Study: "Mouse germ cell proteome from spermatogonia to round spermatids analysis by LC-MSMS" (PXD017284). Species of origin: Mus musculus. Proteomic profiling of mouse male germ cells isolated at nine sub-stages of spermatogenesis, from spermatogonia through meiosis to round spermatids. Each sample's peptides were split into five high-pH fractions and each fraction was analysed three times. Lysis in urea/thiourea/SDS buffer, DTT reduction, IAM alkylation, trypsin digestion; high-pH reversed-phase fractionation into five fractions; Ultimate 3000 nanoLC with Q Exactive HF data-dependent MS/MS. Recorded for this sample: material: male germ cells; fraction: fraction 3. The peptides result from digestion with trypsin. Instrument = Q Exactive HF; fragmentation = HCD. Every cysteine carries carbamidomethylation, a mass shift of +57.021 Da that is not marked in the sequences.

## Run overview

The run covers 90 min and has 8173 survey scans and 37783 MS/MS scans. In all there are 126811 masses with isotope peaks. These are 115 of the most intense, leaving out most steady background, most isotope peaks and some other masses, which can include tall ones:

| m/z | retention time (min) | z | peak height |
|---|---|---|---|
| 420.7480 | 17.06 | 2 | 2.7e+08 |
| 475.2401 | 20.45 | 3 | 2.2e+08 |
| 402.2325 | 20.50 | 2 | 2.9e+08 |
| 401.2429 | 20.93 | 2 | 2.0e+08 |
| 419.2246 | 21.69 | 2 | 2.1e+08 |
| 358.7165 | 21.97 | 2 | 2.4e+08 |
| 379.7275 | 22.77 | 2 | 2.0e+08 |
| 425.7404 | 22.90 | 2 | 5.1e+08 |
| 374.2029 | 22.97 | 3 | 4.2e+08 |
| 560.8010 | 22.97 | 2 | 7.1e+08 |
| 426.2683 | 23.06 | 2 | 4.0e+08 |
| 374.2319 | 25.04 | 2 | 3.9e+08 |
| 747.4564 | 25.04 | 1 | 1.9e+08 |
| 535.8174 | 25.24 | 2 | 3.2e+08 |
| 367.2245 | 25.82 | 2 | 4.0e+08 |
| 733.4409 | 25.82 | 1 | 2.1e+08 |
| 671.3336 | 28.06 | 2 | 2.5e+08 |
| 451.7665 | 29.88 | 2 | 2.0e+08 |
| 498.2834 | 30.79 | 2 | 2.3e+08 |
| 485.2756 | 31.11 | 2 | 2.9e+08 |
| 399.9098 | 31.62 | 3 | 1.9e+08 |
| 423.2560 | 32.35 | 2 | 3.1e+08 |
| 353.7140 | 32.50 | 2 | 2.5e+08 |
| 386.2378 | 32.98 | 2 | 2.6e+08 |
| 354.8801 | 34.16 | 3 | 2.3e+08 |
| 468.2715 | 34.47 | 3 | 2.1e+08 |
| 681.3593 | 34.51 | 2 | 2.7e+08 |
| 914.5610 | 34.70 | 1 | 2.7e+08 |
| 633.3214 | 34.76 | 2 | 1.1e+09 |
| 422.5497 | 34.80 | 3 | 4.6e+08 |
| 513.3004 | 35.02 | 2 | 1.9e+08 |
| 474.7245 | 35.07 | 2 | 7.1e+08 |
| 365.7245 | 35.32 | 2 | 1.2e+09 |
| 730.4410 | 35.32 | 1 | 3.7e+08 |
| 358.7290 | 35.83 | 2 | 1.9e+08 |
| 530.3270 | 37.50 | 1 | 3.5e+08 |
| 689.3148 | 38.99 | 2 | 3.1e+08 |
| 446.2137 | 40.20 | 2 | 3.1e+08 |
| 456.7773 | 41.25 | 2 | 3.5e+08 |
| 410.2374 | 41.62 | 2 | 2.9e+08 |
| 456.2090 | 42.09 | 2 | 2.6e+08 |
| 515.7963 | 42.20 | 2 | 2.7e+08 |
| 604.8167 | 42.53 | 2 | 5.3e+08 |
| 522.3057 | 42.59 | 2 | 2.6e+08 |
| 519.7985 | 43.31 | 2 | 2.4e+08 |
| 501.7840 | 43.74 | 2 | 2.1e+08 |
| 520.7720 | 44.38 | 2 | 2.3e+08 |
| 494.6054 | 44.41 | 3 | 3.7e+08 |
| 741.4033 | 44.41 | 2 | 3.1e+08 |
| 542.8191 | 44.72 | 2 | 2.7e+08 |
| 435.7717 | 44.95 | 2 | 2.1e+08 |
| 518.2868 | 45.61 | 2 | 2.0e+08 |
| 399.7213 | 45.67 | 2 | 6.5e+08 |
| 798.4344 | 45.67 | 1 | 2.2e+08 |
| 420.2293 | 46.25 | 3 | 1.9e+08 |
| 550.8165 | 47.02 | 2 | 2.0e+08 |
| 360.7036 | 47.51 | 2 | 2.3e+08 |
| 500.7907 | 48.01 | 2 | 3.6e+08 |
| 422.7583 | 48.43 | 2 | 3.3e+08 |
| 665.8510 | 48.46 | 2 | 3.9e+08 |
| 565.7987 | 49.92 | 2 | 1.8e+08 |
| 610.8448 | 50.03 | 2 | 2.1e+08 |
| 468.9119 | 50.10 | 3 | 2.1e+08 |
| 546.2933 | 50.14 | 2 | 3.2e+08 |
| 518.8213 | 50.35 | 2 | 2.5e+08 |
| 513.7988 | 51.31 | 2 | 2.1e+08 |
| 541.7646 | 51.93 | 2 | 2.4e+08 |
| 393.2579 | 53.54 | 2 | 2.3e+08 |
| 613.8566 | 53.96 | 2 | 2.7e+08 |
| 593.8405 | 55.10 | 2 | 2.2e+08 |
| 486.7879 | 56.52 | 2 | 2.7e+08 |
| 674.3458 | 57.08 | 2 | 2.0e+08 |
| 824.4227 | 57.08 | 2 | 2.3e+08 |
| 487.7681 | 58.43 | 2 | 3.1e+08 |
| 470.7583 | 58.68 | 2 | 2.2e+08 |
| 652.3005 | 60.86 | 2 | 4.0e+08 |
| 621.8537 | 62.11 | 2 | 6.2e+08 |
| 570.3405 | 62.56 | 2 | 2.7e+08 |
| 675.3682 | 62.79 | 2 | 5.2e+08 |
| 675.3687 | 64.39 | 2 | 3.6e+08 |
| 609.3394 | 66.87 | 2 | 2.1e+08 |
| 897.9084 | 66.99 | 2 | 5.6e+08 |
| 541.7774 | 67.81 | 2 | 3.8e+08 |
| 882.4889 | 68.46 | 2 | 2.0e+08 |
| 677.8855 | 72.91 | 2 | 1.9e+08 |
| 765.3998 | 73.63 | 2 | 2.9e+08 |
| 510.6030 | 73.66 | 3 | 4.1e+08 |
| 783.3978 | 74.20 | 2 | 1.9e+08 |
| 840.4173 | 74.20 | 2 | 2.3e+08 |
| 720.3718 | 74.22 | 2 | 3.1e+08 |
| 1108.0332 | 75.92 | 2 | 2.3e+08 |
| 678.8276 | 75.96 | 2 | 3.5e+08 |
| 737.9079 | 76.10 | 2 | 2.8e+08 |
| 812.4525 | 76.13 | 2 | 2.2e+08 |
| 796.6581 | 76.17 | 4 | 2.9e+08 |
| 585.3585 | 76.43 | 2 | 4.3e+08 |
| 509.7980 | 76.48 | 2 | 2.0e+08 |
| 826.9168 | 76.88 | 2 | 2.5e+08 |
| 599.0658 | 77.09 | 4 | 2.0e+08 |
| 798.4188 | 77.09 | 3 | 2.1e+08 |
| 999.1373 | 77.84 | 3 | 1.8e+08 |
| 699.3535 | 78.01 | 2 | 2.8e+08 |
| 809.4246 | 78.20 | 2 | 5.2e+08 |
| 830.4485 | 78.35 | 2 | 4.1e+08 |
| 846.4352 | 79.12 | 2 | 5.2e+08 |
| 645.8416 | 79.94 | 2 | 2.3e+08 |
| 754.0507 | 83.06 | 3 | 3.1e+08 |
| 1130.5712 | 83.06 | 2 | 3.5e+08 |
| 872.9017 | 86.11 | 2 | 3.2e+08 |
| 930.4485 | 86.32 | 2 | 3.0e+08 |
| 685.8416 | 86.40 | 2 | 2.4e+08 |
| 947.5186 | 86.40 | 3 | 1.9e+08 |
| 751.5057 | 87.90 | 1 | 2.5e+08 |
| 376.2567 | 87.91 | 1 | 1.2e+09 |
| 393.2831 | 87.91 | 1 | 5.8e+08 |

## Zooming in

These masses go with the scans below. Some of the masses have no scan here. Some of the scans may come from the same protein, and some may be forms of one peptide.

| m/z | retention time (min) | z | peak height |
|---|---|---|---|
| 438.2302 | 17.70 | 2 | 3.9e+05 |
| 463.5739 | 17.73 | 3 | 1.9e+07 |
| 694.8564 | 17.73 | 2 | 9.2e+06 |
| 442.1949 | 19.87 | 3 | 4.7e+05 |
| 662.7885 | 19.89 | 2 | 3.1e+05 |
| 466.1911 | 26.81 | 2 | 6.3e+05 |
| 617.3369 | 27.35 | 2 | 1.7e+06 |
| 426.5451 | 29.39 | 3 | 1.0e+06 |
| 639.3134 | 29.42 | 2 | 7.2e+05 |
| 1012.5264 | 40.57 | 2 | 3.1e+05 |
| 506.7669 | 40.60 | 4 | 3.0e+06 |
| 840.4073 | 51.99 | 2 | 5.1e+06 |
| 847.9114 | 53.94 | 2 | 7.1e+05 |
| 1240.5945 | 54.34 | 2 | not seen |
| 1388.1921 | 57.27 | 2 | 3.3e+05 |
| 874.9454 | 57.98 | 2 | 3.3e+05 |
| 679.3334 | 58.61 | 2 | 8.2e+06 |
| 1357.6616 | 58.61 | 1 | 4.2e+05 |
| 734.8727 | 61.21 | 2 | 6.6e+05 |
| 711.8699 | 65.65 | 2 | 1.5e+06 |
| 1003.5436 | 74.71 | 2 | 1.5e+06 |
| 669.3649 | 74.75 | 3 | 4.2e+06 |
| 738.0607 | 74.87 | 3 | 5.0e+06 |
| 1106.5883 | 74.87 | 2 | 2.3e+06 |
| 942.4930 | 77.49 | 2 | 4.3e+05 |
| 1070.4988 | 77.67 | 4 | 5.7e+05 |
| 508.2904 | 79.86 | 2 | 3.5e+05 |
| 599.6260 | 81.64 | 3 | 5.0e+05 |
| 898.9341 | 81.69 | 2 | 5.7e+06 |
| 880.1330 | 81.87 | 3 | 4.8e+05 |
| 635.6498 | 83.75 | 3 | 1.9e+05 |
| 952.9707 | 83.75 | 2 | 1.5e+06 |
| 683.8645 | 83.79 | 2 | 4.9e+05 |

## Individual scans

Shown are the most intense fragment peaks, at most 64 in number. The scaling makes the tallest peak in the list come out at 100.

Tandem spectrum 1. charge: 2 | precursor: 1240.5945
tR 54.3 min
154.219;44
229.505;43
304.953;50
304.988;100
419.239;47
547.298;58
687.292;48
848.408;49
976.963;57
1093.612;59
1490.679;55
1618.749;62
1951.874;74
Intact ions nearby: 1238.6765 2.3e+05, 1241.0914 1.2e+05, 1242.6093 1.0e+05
Peak annotations:
y3 +PFR	419.239
y4 +Q	547.298
y12	1490.679
y13 +Q	1618.749
y16 +PVH	1951.874
Peptide matches:
* KAEAQPVHQAYQMSSFEQPFR at M+1, probability 90%
From: Zinc finger protein 148 (Znf148, Q61624)

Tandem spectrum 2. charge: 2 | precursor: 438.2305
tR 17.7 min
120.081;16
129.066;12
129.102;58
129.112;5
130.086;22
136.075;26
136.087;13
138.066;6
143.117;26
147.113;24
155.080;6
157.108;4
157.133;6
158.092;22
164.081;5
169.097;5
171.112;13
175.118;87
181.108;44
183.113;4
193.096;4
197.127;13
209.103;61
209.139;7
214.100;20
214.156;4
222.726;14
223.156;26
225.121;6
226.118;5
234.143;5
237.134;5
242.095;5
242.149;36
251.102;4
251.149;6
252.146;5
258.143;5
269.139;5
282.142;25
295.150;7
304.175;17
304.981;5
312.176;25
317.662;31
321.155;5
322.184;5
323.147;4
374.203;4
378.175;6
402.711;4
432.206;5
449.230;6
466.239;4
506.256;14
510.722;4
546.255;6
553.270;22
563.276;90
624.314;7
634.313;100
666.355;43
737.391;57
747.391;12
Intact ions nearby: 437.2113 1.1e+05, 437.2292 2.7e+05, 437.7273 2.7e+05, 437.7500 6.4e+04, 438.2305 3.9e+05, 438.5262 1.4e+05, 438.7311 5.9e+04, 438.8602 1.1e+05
Peak annotations:
y1 +R	175.118
y2 +H	312.176
y3 +H	449.230
y4 +G	506.256
y5 +G	563.276
y5²⁺	282.142
y6 +A	634.313
y6²⁺	317.662
y7 +L	747.391
y7²⁺	374.203
y8²⁺ +G	402.711
b2 +AG	129.066
b3 +L	242.149
y1-H2O	157.108
y1-NH3	158.092
y2-NH3	295.150
y3-NH3	432.206
y5-NH3	546.255
a3	214.156
internal GL-CO	143.117
internal GL	171.112
internal AGGH	323.147
R immonium	129.112
Peptide matches:
* AGLAGGHHR, probability 99%
From: General transcription factor IIE subunit 1 (Gtf2e1, Q9D0D5)

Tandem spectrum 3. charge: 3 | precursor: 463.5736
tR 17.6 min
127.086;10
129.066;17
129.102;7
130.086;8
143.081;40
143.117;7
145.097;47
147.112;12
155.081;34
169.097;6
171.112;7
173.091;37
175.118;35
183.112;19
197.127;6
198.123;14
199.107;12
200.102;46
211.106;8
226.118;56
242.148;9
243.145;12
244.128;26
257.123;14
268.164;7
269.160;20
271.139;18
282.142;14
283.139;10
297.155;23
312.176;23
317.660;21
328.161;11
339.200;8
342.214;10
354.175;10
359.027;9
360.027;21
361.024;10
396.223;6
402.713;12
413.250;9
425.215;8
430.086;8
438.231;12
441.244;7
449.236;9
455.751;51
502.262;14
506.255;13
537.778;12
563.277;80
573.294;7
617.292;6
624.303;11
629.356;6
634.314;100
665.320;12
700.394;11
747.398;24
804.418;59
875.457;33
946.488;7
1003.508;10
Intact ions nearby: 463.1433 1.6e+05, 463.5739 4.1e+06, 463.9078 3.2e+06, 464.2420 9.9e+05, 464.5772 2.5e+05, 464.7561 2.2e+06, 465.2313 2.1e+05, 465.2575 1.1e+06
Compared with scan 2, this peptide measures about 513.25 Da heavier. Recurring here: scan 2's y3, y4, y5, y5²⁺, y6, y6²⁺, y7 and y8²⁺.
Peak annotations:
y1 +R	175.118
y2 +H	312.176
y3 +H	449.236
y4 +G	506.255
y5 +G	563.277
y5²⁺	282.142
y6 +A	634.314
y6²⁺	317.660
y7 +L	747.398
y8 +G	804.418
y8²⁺	402.713
y9 +A	875.457
y9²⁺	438.231
y10 +A	946.488
y11 +G	1003.508
y11²⁺	502.262
y12²⁺ +A	537.778
y13²⁺ +A	573.294
b2 +AA	143.081
b3 +T	244.128
y6-NH3	617.292
b3-H2O	226.118
b4-H2O	297.155
b6-H2O	425.215
b9-H2O	624.303
internal AG	129.066
internal GL-CO	143.117
internal AT-CO	145.097
internal AT-H2O	155.081
internal GL	171.112
internal AT	173.091
internal AAG	200.102
internal AGL	242.148
internal GAAG	257.123
internal AAGA	271.139
Peptide matches:
* AATAAGAAGLAGGHHR, probability 99%
From: General transcription factor IIE subunit 1 (Gtf2e1, Q9D0D5)

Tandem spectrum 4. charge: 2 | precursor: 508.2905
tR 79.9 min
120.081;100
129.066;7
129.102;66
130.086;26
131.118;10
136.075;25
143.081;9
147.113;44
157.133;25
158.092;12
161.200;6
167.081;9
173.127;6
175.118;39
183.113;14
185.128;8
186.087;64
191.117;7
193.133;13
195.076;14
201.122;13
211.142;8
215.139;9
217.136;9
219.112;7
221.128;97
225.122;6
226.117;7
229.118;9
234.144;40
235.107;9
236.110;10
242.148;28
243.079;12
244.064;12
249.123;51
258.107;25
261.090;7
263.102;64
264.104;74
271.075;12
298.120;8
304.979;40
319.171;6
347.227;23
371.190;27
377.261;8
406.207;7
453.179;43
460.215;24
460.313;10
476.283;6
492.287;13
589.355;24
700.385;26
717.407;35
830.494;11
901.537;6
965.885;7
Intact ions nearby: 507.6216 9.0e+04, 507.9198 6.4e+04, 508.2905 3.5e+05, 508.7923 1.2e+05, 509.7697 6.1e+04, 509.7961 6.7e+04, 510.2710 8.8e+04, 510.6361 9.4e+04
Peak annotations: nothing assigned
Peptide matches: unidentified

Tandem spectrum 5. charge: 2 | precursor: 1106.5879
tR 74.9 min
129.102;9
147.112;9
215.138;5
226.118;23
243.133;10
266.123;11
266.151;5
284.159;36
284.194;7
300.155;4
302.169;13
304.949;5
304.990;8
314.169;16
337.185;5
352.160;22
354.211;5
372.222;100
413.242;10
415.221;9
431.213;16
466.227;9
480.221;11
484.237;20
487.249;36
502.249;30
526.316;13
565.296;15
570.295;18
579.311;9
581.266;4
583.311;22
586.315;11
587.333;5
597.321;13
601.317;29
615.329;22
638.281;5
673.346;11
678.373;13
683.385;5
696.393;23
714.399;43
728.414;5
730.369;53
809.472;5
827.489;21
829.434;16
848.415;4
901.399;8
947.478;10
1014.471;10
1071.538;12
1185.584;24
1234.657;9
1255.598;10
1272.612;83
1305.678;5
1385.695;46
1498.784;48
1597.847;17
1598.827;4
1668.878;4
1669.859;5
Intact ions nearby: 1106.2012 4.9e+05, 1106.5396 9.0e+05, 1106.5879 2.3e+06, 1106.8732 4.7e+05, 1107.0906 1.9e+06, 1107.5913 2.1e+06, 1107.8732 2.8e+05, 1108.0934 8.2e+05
Peak annotations:
y1 +K	147.112
y3 +PQ	372.222
y4 +D	487.249
y5 +V	586.315
y6 +S	673.346
y7 +G	730.369
y8 +V	829.434
y10 +NQ	1071.538
y11 +N	1185.584
y12 +S	1272.612
y13 +I	1385.695
y14 +L	1498.784
y15 +V	1597.847
y16 +A	1668.878
b3 +IST	302.169
b6 +LEA	615.329
b7 +V	714.399
b8 +L	827.489
y1-H2O	129.102
y3-H2O	354.211
y12-NH3	1255.598
b3-H2O	284.159
b6-H2O	597.321
b7-H2O	696.393
b8-H2O	809.472
a6	587.333
internal TL	215.138
internal PQ	226.118
internal LE	243.133
internal AVL	284.194
internal EAV	300.155
internal LEA	314.169
internal STLE	431.213
Peptide matches:
* ISTLEAVLISNNQVGSVDPQK, probability 99%
From: Leucine-rich repeat-containing protein 40 (Lrrc40, Q9CRC8)

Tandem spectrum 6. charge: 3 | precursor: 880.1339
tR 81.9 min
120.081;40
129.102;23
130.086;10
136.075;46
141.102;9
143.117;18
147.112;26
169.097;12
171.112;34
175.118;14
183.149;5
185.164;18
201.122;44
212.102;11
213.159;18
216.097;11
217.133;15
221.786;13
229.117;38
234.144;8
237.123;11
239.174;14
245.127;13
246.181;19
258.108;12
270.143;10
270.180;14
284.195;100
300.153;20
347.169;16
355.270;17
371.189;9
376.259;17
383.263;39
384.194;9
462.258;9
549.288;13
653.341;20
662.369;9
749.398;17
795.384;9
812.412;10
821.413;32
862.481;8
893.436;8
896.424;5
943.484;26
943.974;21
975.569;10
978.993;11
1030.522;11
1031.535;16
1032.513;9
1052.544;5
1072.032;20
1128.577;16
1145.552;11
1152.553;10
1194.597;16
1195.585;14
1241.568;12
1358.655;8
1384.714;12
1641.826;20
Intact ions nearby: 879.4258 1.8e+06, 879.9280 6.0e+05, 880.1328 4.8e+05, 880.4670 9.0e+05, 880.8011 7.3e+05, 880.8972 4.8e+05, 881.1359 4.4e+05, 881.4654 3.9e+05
Peak annotations:
y1 +K	147.112
y2 +V	246.181
y4 +SE	462.258
y5 +S	549.288
y6 +L	662.369
y7 +S	749.398
y8 +L	862.481
y9 +L	975.569
y15	1641.826
y15²⁺	821.413
y17²⁺ +PF	943.484
y18²⁺ +A	978.993
y20²⁺ +GE	1072.032
y21²⁺ +L	1128.577
b2 +GL	171.112
b3 +I	284.195
b4 +V	383.263
y1-H2O	129.102
y1-NH3	130.086
y15-H2O²⁺	812.412
a2	143.117
a4	355.270
internal AP-CO	141.102
internal AP	169.097
internal IV-CO	185.164
internal LS	201.122
internal IV	213.159
internal PF-CO	217.133
internal DL	229.117
internal PF	245.127
internal GEA	258.108
internal VLG	270.180
internal LGE	300.153
internal LGEA	371.189
F immonium	120.081
Peptide matches:
* GLIVLGEAPFPDHTTDLLSLSSEVK, probability 99%
From: KAT8 regulatory NSL complex subunit 1 (Kansl1, Q80TG1)

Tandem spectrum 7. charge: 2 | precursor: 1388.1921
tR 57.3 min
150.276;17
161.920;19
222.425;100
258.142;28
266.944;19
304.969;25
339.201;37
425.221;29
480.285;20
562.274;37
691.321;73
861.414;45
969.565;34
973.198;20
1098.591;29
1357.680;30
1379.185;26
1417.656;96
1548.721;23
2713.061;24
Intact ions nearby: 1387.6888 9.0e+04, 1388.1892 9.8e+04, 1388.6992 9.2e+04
Peak annotations:
y3 +FMK	425.221
y4 +H	562.274
y5 +E	691.321
y7 +AV	861.414
y12	1417.656
y13 +M	1548.721
b3 +VGT	258.142
b10	969.565
b11 +E	1098.591
b13 +QM	1357.680
b4-H2O	339.201
parent-NH3²⁺	1379.185
Peptide matches:
* VGTVIGSNKLEQMPSKEDAVEHFMK at M+1, probability 90%
From: Poly [ADP-ribose] polymerase (Parp1, Q921K2)

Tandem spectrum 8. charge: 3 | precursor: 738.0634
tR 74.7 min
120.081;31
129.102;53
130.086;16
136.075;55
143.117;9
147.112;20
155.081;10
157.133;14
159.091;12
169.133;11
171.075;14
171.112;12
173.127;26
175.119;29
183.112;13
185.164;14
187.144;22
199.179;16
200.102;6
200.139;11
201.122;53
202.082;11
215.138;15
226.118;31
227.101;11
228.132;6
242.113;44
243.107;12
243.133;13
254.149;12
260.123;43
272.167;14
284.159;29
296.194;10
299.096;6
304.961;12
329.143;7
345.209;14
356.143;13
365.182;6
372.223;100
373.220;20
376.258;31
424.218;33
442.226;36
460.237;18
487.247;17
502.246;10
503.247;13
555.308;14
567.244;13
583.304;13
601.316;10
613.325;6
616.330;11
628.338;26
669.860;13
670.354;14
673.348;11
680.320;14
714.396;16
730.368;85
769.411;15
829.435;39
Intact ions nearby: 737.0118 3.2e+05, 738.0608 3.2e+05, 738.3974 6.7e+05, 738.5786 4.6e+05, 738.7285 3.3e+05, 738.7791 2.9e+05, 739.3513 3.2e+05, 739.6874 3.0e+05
The same neutral mass as scan 5, in a different charge state and at about the same time. Shared peaks include scan 5's b7, y1, y3, y4, y6, y7 and y8.
Peak annotations:
y1 +K	147.112
y3 +PQ	372.223
y4 +D	487.247
y6 +SV	673.348
y7 +G	730.368
y8 +V	829.435
b2 +IS	201.122
b7	714.396
y1-H2O	129.102
y1-NH3	130.086
b2-H2O	183.112
b3-H2O	284.159
a2	173.127
Peptide matches:
* ISTLEAVLISNNQVGSVDPQK, probability 90%
From: Leucine-rich repeat-containing protein 40 (Lrrc40, Q9CRC8)

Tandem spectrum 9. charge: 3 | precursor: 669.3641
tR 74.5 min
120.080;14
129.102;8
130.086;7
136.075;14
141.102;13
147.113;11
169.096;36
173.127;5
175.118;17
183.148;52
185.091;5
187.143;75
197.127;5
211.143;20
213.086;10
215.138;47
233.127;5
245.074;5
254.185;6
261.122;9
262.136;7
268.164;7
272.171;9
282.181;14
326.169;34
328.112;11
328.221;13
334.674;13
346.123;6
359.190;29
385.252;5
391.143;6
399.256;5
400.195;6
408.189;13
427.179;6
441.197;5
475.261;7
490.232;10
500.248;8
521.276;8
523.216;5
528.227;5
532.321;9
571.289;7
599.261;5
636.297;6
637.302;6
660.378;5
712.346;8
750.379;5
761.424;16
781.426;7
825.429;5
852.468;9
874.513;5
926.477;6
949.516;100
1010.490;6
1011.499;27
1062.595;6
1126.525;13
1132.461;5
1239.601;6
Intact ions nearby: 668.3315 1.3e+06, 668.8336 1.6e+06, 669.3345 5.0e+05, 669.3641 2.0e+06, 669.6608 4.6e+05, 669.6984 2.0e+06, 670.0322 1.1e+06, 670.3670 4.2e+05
Peak annotations:
y1 +R	175.118
y4 +STH	500.248
y5 +A	571.289
y6²⁺ +P	334.674
y7 +L	781.426
y8 +A	852.468
y9 +P	949.516
y9²⁺	475.261
y10 +I	1062.595
b2 +TL	215.138
b3 +L	328.221
b4 +A	399.256
b2-H2O	197.127
b8-H2O	825.429
b9-H2O	926.477
a2	187.143
internal PA-CO	141.102
internal PA	169.096
internal IP-CO	183.148
internal IP	211.143
internal DE	245.074
internal IPA	282.181
internal DET-H2O	328.112
internal DET	346.123
Peptide matches:
* TLLATVDETIPALPASTHR, probability 99%
From: Focal adhesion kinase 1 (Ptk2, P34152)

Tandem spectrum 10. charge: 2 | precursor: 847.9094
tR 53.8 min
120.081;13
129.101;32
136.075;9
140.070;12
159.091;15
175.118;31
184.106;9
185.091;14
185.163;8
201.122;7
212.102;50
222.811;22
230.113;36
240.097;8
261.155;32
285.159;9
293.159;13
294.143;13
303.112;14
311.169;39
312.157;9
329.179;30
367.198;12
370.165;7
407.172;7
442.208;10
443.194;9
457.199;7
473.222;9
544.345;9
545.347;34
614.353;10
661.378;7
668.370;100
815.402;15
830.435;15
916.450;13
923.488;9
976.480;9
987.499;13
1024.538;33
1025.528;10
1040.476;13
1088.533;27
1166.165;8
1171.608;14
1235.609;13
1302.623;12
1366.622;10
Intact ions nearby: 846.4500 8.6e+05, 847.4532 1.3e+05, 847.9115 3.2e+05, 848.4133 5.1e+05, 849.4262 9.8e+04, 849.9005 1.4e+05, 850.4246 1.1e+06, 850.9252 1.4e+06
Peak annotations:
y1 +R	175.118
y6	668.370
y7 +M[Oxidation]	815.402
y8 +T	916.450
y9 +A	987.499
y10 +T	1088.533
y11 +F	1235.609
b2 +QT	230.113
b3 +V	329.179
y9-CH4SO	923.488
y10-CH4SO	1024.538
y11-CH4SO	1171.608
b2-H2O	212.102
b3-H2O	311.169
b3-NH3	312.157
b4-H2O	442.208
b4-NH3	443.194
internal TV	201.122
F immonium	120.081
Peptide matches:
* QTVMFTATM[Oxidation]PPAVER, probability 99%
From: Probable ATP-dependent RNA helicase DDX23 (Ddx23, D3Z0M9)

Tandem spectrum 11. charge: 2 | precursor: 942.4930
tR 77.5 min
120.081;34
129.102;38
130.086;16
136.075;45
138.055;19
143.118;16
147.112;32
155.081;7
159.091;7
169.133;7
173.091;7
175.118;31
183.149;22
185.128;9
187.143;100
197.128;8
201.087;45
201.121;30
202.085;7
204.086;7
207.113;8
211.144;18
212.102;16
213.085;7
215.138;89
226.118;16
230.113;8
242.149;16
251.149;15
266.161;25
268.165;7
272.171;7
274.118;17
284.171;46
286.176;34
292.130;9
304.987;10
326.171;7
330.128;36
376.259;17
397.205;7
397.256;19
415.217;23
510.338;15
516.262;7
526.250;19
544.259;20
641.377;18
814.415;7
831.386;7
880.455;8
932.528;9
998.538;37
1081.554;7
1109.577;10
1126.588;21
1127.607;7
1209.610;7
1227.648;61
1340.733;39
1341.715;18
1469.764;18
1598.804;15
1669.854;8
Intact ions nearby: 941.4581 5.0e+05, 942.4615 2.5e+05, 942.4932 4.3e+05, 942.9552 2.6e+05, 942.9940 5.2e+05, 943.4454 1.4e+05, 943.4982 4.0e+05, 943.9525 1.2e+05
Peak annotations:
y1 +K	147.112
y2 +H	284.171
y3 +L	397.256
y4 +L	510.338
y5 +M	641.377
y8 +TQQ	998.538
y9 +Q	1126.588
y10 +T	1227.648
y11 +L	1340.733
y12 +E	1469.764
y13 +E	1598.804
y14 +A	1669.854
b2 +TL	215.138
b3 +A	286.176
b4 +E	415.217
b5 +E	544.259
y1-H2O	129.102
y1-NH3	130.086
y2-H2O	266.161
y9-NH3	1109.577
b2-H2O	197.128
b3-H2O	268.165
b4-H2O	397.205
b5-H2O	526.250
a2	187.143
a5	516.262
internal AE-CO	173.091
internal LA	185.128
internal AE	201.087
internal TQ-H2O	212.102
internal TQ	230.113
internal LH	251.149
internal AEE	330.128
Peptide matches:
* TLAEELTQTQQMLLHK, probability 99%
From: Tyrosine-protein kinase Fer (Fer, P70451)

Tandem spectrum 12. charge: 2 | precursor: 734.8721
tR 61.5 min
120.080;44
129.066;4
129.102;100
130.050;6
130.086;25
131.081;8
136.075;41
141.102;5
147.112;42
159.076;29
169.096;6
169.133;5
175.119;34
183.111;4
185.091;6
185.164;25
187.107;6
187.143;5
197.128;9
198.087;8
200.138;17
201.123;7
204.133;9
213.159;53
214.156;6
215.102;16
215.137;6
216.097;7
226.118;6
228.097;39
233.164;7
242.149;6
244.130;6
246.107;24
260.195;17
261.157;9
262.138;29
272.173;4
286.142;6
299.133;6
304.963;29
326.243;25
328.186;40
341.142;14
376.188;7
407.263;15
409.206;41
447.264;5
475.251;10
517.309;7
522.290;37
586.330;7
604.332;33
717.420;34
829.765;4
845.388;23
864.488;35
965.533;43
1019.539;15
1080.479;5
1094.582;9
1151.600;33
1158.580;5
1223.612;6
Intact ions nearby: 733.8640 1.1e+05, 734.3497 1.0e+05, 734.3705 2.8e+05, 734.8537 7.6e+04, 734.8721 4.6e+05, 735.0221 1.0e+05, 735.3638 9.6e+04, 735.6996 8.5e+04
Peak annotations:
y1 +R	175.119
y4 +TIQ	517.309
y5 +S	604.332
y6 +L	717.420
y7 +F	864.488
y8 +T	965.533
y9 +E	1094.582
y10 +G	1151.600
b2 +TG	159.076
b3 +S	246.107
y5-H2O	586.330
b3-H2O	228.097
b4-H2O	299.133
a2	131.081
internal GSA-H2O	198.087
internal GSA	216.097
F immonium	120.080
Peptide matches:
* TGSAGETFLSTIQR at M+1, probability 99%
From: AP-4 complex accessory subunit Tepsin (Tepsin, Q3U3N6)

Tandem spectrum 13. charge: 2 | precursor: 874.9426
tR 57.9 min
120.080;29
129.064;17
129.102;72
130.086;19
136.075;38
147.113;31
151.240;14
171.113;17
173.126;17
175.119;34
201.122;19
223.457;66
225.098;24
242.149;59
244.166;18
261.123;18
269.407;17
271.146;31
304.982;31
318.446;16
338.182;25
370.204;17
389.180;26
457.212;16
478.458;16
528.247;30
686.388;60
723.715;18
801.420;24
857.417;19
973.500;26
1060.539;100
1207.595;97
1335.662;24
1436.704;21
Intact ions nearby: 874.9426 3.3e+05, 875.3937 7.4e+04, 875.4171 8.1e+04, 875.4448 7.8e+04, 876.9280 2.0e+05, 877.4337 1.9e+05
Peak annotations:
y1 +R	175.119
y6	686.388
y7 +N[Deamidated]	801.420
y9 +TA	973.500
y10 +S	1060.539
y11 +F	1207.595
y12 +Q	1335.662
y13 +T	1436.704
b2 +AG	129.064
b3 +I	242.149
internal GI	171.113
F immonium	120.080
Peptide matches:
* AGIATQFSTAN[Deamidated]GQVNLR, probability 99%
From: Zinc finger protein 148 (Znf148, Q61624)

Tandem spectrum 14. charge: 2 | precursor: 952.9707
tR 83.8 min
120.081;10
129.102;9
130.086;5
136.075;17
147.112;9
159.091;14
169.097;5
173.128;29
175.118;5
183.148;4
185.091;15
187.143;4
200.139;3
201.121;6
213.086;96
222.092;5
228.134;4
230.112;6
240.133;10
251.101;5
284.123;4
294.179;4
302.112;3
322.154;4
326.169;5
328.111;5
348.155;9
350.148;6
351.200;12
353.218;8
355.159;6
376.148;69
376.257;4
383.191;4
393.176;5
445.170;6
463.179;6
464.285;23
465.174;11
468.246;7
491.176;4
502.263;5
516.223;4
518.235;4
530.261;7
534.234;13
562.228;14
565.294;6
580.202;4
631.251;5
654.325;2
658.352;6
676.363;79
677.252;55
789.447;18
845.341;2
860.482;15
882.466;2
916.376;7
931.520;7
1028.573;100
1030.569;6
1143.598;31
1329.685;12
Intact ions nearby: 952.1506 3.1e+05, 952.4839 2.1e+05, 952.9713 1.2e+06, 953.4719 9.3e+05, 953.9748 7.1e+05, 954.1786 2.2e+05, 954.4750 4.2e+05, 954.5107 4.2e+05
Peak annotations:
y1 +K	147.112
y2 +F	294.179
y3 +G	351.200
y4 +L	464.285
y6 +PD	676.363
y7 +L	789.447
y8 +A	860.482
y9 +A	931.520
y10 +P	1028.573
y11 +D	1143.598
y12 +W	1329.685
b2 +SI	201.121
y1-H2O	129.102
y1-NH3	130.086
y6-H2O	658.352
a2	173.128
internal PA	169.097
internal PD-CO	185.091
internal PD	213.086
internal PAA	240.133
internal DPA	284.123
internal WD	302.112
internal YW-CO	322.154
internal IPD	326.169
internal YW	350.148
internal PAAL	353.218
internal DPAA	355.159
internal PDY	376.148
internal PDLG	383.191
internal DYW	465.174
internal PDLGF	530.261
internal PDYW	562.228
internal PAALPD	565.294
internal DYWD	580.202
internal PDYWD	677.252
F immonium	120.081
Y immonium	136.075
W immonium	159.091
Peptide matches:
* SIPDYWDPAALPDLGFK, probability 99%
From: Protein mono-ADP-ribosyltransferase PARP12 (Parp12, Q8BZ20)

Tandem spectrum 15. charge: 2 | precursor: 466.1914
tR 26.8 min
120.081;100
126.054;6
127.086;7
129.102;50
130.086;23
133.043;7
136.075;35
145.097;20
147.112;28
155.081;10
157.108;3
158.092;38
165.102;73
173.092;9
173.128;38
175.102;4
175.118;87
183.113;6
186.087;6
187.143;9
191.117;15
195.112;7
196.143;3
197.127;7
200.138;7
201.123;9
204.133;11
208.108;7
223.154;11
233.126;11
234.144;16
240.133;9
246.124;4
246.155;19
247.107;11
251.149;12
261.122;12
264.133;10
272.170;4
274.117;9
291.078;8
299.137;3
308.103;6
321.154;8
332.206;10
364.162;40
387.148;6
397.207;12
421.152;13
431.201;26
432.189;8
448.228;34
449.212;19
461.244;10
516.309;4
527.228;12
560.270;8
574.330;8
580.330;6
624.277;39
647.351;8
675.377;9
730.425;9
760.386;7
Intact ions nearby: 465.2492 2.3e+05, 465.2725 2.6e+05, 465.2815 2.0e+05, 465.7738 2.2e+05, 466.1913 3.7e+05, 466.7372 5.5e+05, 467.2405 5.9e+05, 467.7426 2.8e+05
Peak annotations:
y1 +K	147.112
y2 +G	204.133
y3 +C	364.162
y4 +Y	527.228
y5 +P	624.277
b2 +FC	308.103
y1-H2O	129.102
y1-NH3	130.086
b3-H2O	387.148
internal CPY	421.152
F immonium	120.081
C(cam) immonium	133.043
Y immonium	136.075
Peptide matches:
* FCPYCGK, probability 98%
From: Serine/threonine-protein kinase VRK3 (Vrk3, Q8K3G5)

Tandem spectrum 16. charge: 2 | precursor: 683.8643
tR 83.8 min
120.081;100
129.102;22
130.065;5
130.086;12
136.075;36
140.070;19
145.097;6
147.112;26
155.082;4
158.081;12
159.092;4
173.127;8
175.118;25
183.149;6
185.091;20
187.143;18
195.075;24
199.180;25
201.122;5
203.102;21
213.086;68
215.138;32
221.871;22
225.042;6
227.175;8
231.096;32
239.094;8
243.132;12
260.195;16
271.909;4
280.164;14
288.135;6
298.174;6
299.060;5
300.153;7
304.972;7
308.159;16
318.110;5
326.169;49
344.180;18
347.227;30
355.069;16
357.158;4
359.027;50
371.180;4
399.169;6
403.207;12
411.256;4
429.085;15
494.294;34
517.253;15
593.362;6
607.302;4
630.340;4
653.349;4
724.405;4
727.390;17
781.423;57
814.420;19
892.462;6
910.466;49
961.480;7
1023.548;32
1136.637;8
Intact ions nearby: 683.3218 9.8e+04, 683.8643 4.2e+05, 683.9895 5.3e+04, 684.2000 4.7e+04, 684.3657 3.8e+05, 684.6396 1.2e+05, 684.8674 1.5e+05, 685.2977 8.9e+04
Peak annotations:
y1 +K	147.112
y2 +L	260.195
y3 +S	347.227
y4 +F	494.294
y5 +V	593.362
y6 +M	724.405
y7 +G	781.423
y8 +E	910.466
y9 +L	1023.548
y10 +L	1136.637
b2 +ET	231.096
b3 +L	344.180
y1-H2O	129.102
y1-NH3	130.086
y8-H2O	892.462
b2-H2O	213.086
b3-H2O	326.169
a2	203.102
internal SL-CO	173.127
internal TL-CO	187.143
internal LL-CO	199.180
internal SL	201.122
internal TL	215.138
internal LL	227.175
internal LE	243.132
internal GMV	288.135
internal LEG	300.153
internal EGM	318.110
F immonium	120.081
Peptide matches:
* ETLLEGMVFSLK, probability 99%
From: Low density lipoprotein receptor adapter protein 1 (Ldlrap1, Q8C142)

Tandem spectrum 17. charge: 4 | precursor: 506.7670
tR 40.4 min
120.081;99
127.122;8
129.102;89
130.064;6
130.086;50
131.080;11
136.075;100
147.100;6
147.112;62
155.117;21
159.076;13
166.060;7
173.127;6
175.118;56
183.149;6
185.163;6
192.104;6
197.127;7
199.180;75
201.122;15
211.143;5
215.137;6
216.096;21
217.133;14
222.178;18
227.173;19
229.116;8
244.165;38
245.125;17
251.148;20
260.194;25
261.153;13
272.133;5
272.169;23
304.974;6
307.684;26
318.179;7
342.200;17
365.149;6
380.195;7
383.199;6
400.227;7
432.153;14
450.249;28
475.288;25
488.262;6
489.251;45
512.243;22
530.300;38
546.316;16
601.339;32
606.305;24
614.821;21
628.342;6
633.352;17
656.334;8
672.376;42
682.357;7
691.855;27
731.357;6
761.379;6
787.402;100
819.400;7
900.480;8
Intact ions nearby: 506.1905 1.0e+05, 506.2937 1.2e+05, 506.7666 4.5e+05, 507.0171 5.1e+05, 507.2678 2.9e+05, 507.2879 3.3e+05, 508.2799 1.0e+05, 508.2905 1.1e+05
Peak annotations:
y1 +K	147.112
y2 +L	260.194
y4 +SQ	475.288
y5 +A	546.316
y6 +S	633.352
y12²⁺	691.855
b3 +KRD	400.227
b10²⁺	614.821
y1-H2O	129.102
y1-NH3	130.086
b3-NH3	383.199
b3-NH3²⁺	192.104
b4-NH3	512.243
b6-NH3	682.357
b10-NH3²⁺	606.305
b12-NH3²⁺	731.357
internal LGF	318.179
F immonium	120.081
Y immonium	136.075
Peptide matches:
* KRDELGFRPEYSASQLK, probability 99%
From: Poly [ADP-ribose] polymerase (Parp1, Q921K2)
Looks chimeric with: LLDAAGANLR [z=2] - y1 175.118, b2 227.173, b3 342.200, y5 530.300, y6 601.339, y7 672.376, y8 787.402, y9 900.480

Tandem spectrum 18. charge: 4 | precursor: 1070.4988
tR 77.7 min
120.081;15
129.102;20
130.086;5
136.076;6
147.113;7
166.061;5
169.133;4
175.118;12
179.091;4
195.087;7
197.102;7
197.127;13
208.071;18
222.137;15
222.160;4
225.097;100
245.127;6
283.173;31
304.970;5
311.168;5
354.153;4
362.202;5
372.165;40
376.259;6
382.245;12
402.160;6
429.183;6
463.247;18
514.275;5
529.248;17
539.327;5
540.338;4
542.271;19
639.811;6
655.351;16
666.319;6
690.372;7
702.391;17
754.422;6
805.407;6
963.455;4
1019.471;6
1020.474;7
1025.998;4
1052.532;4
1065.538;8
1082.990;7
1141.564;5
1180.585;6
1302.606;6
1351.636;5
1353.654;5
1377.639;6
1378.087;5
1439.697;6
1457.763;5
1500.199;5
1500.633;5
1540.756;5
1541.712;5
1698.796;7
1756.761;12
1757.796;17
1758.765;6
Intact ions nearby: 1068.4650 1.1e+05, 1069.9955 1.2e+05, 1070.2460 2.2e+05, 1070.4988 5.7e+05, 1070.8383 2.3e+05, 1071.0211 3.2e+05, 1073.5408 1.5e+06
Peak annotations:
y1 +K	147.113
y3 +SQ	362.202
y4 +T	463.247
y6 +QV	690.372
y7 +D	805.407
y9 +FL	1065.538
y10 +D	1180.585
y13 +STA	1439.697
y14 +T	1540.756
y16 +SA	1698.796
y26²⁺	1377.639
b2 +SH	225.097
b3 +F	372.165
b4 +G	429.183
b5 +L	542.271
b6 +I	655.351
b7 +V	754.422
b11	1141.564
b12²⁺ +H	639.811
y1-H2O	129.102
y1-NH3	130.086
b3-H2O	354.153
a2	197.102
a5	514.275
internal PF	245.127
F immonium	120.081
Peptide matches:
* SHFGLIVGDSQHPFPFSGDETNHASATSTADFLDQVTSQK at M+3, probability 90%
From: Zinc finger protein 148 (Znf148, Q61624)

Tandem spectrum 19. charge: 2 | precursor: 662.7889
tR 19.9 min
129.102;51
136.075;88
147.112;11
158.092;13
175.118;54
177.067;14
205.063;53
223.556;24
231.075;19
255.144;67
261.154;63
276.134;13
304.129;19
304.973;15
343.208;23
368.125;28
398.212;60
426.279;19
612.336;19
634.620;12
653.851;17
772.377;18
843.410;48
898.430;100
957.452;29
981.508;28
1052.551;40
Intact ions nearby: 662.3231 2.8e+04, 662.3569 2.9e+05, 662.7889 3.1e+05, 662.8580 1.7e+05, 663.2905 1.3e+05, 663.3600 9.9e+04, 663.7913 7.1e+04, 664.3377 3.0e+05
Peak annotations:
y1 +K	147.112
y3 +GG	261.154
y4 +H	398.212
y6 +TL	612.336
y7 +C	772.377
y8 +A	843.410
y9 +N	957.452
b2 +M[Oxidation]G	205.063
b3 +Y	368.125
y1-H2O	129.102
b3-CH4SO	304.129
a2	177.067
Y immonium	136.075
Peptide matches:
* M[Oxidation]GYNACTLHGGK, probability 99%
From: Probable ATP-dependent RNA helicase DDX23 (Ddx23, D3Z0M9)

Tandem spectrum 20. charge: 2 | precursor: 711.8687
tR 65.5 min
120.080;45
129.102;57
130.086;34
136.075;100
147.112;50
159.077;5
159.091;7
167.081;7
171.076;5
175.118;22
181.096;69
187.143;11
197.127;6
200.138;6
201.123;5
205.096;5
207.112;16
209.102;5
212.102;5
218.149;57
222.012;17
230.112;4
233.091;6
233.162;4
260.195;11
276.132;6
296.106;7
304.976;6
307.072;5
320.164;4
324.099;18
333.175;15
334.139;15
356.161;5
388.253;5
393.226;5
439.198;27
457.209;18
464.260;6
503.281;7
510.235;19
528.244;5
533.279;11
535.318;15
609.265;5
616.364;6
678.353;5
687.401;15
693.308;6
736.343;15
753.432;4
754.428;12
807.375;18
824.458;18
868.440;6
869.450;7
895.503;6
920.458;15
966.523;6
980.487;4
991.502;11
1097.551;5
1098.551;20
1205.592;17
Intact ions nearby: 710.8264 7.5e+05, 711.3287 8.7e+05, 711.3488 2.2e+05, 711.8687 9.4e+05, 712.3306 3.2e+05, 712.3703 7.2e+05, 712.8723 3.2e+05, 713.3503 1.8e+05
Peak annotations:
y1 +K	147.112
y2 +A	218.149
y3 +D	333.175
y5 +AV	503.281
y6 +L	616.364
y7 +A	687.401
y8 +H	824.458
y9 +A	895.503
y10 +A	966.523
b3 +[Gln->pyro-Glu]-QML	356.161
b4 +T	457.209
b5 +A	528.244
b7 +AH	736.343
b8 +A	807.375
b9 +L	920.458
b10 +A	991.502
b12 +VD	1205.592
y1-H2O	129.102
y1-NH3	130.086
y2-H2O	200.138
y2-NH3	201.123
b4-H2O	439.198
b5-H2O	510.235
Peptide matches:
* [Gln->pyro-Glu]-QMLTAAHALAVDAK, probability 99%
From: Focal adhesion kinase 1 (Ptk2, P34152)

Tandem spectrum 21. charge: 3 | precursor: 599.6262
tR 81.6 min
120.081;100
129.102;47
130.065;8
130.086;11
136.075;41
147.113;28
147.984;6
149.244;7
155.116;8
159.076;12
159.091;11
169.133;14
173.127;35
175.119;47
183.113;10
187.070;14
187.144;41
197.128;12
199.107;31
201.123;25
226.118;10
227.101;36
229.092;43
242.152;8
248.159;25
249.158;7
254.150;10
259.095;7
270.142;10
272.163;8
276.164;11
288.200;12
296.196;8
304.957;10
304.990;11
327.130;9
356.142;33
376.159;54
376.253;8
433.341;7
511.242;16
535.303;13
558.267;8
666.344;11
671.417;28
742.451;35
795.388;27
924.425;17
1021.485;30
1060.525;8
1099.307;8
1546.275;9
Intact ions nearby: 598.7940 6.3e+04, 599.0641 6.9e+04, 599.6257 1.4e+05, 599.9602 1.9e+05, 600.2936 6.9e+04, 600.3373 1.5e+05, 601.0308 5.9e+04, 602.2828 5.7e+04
Peak annotations:
y1 +K	147.113
y2 +T	248.159
y5 +SSL	535.303
y6 +M	666.344
y7 +E	795.388
y8 +E	924.425
y9 +P	1021.485
y9²⁺	511.242
b2 +NN	229.092
b3 +F	376.159
y1-H2O	129.102
y1-NH3	130.086
b5-H2O	558.267
internal PEE	356.142
F immonium	120.081
Peptide matches:
* NNFLSSLPEEMSSLTK, probability 99%
From: Leucine-rich repeat-containing protein 40 (Lrrc40, Q9CRC8)

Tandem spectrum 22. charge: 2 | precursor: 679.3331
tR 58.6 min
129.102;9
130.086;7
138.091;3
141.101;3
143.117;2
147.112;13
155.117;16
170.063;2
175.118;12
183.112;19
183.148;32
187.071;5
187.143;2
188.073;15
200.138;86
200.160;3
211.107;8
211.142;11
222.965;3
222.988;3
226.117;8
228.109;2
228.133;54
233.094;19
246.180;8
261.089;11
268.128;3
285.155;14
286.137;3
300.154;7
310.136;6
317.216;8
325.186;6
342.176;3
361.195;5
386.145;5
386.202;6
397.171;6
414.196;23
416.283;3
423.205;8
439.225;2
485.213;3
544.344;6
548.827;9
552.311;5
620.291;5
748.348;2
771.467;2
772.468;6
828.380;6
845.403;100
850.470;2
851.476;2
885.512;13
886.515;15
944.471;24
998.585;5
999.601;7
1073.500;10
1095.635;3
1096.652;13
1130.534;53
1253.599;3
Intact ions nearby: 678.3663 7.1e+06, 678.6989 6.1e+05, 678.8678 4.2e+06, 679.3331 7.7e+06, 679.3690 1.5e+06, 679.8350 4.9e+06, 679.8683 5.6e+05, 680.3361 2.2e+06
Peak annotations:
y1 +R	175.118
y2 +W	361.195
y4 +CV	620.291
y5 +Q	748.348
y6 +P	845.403
y6²⁺	423.205
y7 +V	944.471
y8 +E	1073.500
y9 +G	1130.534
b2 +NL	228.133
b3 +G	285.155
b4 +E	414.196
y6-NH3	828.380
b2-NH3	211.107
b3-NH3	268.128
b4-NH3	397.171
a2	200.138
a4	386.202
internal GE	187.071
internal PQ	226.117
internal GEV	286.137
internal LGE	300.154
internal VPQ	325.186
internal PQC	386.145
internal VPQC	485.213
Peptide matches:
* NLGEVPQCVWR, probability 99%
From: Leucine-rich repeat-containing protein 40 (Lrrc40, Q9CRC8)
Looks chimeric with: MEPLNNLQVAVK [z=2] - y1 147.112, y2 246.180, b2 261.089, y3 317.216, y4 416.283, y5 544.344, y7 771.467, y8 885.512

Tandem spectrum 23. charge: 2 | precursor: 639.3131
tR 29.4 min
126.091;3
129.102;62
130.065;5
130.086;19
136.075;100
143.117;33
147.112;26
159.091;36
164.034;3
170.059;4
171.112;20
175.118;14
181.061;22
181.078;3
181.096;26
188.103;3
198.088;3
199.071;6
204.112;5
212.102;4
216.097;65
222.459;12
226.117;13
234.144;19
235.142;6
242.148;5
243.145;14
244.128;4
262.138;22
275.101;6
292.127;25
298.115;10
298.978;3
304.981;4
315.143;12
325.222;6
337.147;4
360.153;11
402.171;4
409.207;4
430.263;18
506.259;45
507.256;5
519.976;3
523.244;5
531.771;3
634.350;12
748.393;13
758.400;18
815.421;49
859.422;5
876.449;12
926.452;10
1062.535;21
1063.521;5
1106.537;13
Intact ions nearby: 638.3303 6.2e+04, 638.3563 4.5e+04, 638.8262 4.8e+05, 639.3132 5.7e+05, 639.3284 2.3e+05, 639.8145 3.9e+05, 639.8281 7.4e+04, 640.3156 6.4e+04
Peak annotations:
y1 +K	147.112
y2 +D	262.138
y3 +F	409.207
y4 +P	506.259
y5 +K	634.350
y6 +N	748.393
y7 +Q	876.449
y8 +W	1062.535
y8²⁺	531.771
b2 +SQ	216.097
b3 +W	402.171
y1-H2O	129.102
y1-NH3	130.086
y2-H2O	244.128
y7-NH3	859.422
b2-H2O	198.088
b2-NH3	199.071
a2	188.103
internal PFD	360.153
W immonium	159.091
Peptide matches:
* SQWQNKPFDK, probability 99%
From: KAT8 regulatory NSL complex subunit 1 (Kansl1, Q80TG1)

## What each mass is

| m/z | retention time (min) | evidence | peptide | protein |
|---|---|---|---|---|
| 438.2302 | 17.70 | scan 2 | AGLAGGHHR | Gtf2e1 |
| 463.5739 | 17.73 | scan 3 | AATAAGAAGLAGGHHR | Gtf2e1 |
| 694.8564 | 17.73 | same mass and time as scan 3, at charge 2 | AATAAGAAGLAGGHHR | Gtf2e1 |
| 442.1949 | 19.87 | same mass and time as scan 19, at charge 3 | M[Oxidation]GYNACTLHGGK | Ddx23 |
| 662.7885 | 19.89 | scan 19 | M[Oxidation]GYNACTLHGGK | Ddx23 |
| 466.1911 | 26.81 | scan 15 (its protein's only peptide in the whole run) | FCPYCGK | Vrk3 (rests on one peptide) |
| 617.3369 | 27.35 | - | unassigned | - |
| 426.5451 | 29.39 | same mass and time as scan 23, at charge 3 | SQWQNKPFDK | Kansl1 |
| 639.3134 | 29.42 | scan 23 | SQWQNKPFDK | Kansl1 |
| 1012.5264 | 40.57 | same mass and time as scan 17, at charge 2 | KRDELGFRPEYSASQLK | Parp1 |
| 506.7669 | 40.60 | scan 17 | KRDELGFRPEYSASQLK | Parp1 |
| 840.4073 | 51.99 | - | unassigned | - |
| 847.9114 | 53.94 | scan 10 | QTVMFTATM[Oxidation]PPAVER | Ddx23 |
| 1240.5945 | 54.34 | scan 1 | KAEAQPVHQAYQMSSFEQPFR at M+1 | Znf148 |
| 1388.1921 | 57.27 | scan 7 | VGTVIGSNKLEQMPSKEDAVEHFMK at M+1 | Parp1 |
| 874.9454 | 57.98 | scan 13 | AGIATQFSTAN[Deamidated]GQVNLR | Znf148 |
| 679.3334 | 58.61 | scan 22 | NLGEVPQCVWR | Lrrc40 |
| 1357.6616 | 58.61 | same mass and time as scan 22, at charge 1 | NLGEVPQCVWR | Lrrc40 |
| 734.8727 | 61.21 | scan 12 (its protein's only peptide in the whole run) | TGSAGETFLSTIQR at M+1 | Tepsin (rests on one peptide) |
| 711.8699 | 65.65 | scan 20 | [Gln->pyro-Glu]-QMLTAAHALAVDAK | Ptk2 |
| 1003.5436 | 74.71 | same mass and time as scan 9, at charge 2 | TLLATVDETIPALPASTHR | Ptk2 |
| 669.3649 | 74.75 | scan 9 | TLLATVDETIPALPASTHR | Ptk2 |
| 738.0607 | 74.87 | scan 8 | ISTLEAVLISNNQVGSVDPQK | Lrrc40 |
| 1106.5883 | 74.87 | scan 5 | ISTLEAVLISNNQVGSVDPQK | Lrrc40 |
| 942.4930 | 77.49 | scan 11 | TLAEELTQTQQMLLHK | Fer |
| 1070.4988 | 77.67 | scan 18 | SHFGLIVGDSQHPFPFSGDETNHASATSTADFLDQVTSQK at M+3 | Znf148 |
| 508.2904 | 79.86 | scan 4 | unassigned | - |
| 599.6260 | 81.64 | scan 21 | NNFLSSLPEEMSSLTK | Lrrc40 |
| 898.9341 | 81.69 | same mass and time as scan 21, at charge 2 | NNFLSSLPEEMSSLTK | Lrrc40 |
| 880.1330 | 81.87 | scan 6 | GLIVLGEAPFPDHTTDLLSLSSEVK | Kansl1 |
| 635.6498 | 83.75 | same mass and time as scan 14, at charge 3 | SIPDYWDPAALPDLGFK | Parp12 |
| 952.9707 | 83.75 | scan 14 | SIPDYWDPAALPDLGFK | Parp12 |
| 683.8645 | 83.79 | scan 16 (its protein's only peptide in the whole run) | ETLLEGMVFSLK | Ldlrap1 (rests on one peptide) |

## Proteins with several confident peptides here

- Scans 1, 13 and 18: 3 peptides of Zinc finger protein 148 (Znf148, Q61624). These scans cover residues 674-734 and 742-758 of its 794 residues.
- Scans 2 and 3: 2 peptides of General transcription factor IIE subunit 1 (Gtf2e1, Q9D0D5). These scans cover residues 221-236 of its 440 residues.
- Scans 5, 8, 21 and 22: 3 peptides of Leucine-rich repeat-containing protein 40 (Lrrc40, Q9CRC8). These scans cover residues 47-57, 481-496 and 517-537 of its 602 residues.
- Scans 6 and 23: 2 peptides of KAT8 regulatory NSL complex subunit 1 (Kansl1, Q80TG1). These scans cover residues 478-502 and 682-691 of its 1036 residues.
- Scans 7 and 17: 2 peptides of Poly [ADP-ribose] polymerase (Parp1, Q921K2). These scans cover residues 166-182 and 592-616 of its 1014 residues.
- Scans 9 and 20: 2 peptides of Focal adhesion kinase 1 (Ptk2, P34152). These scans cover residues 963-981 and 1019-1032 of its 1052 residues.
- Scans 10 and 19: 2 peptides of Probable ATP-dependent RNA helicase DDX23 (Ddx23, D3Z0M9). These scans cover residues 600-614 and 686-697 of its 819 residues.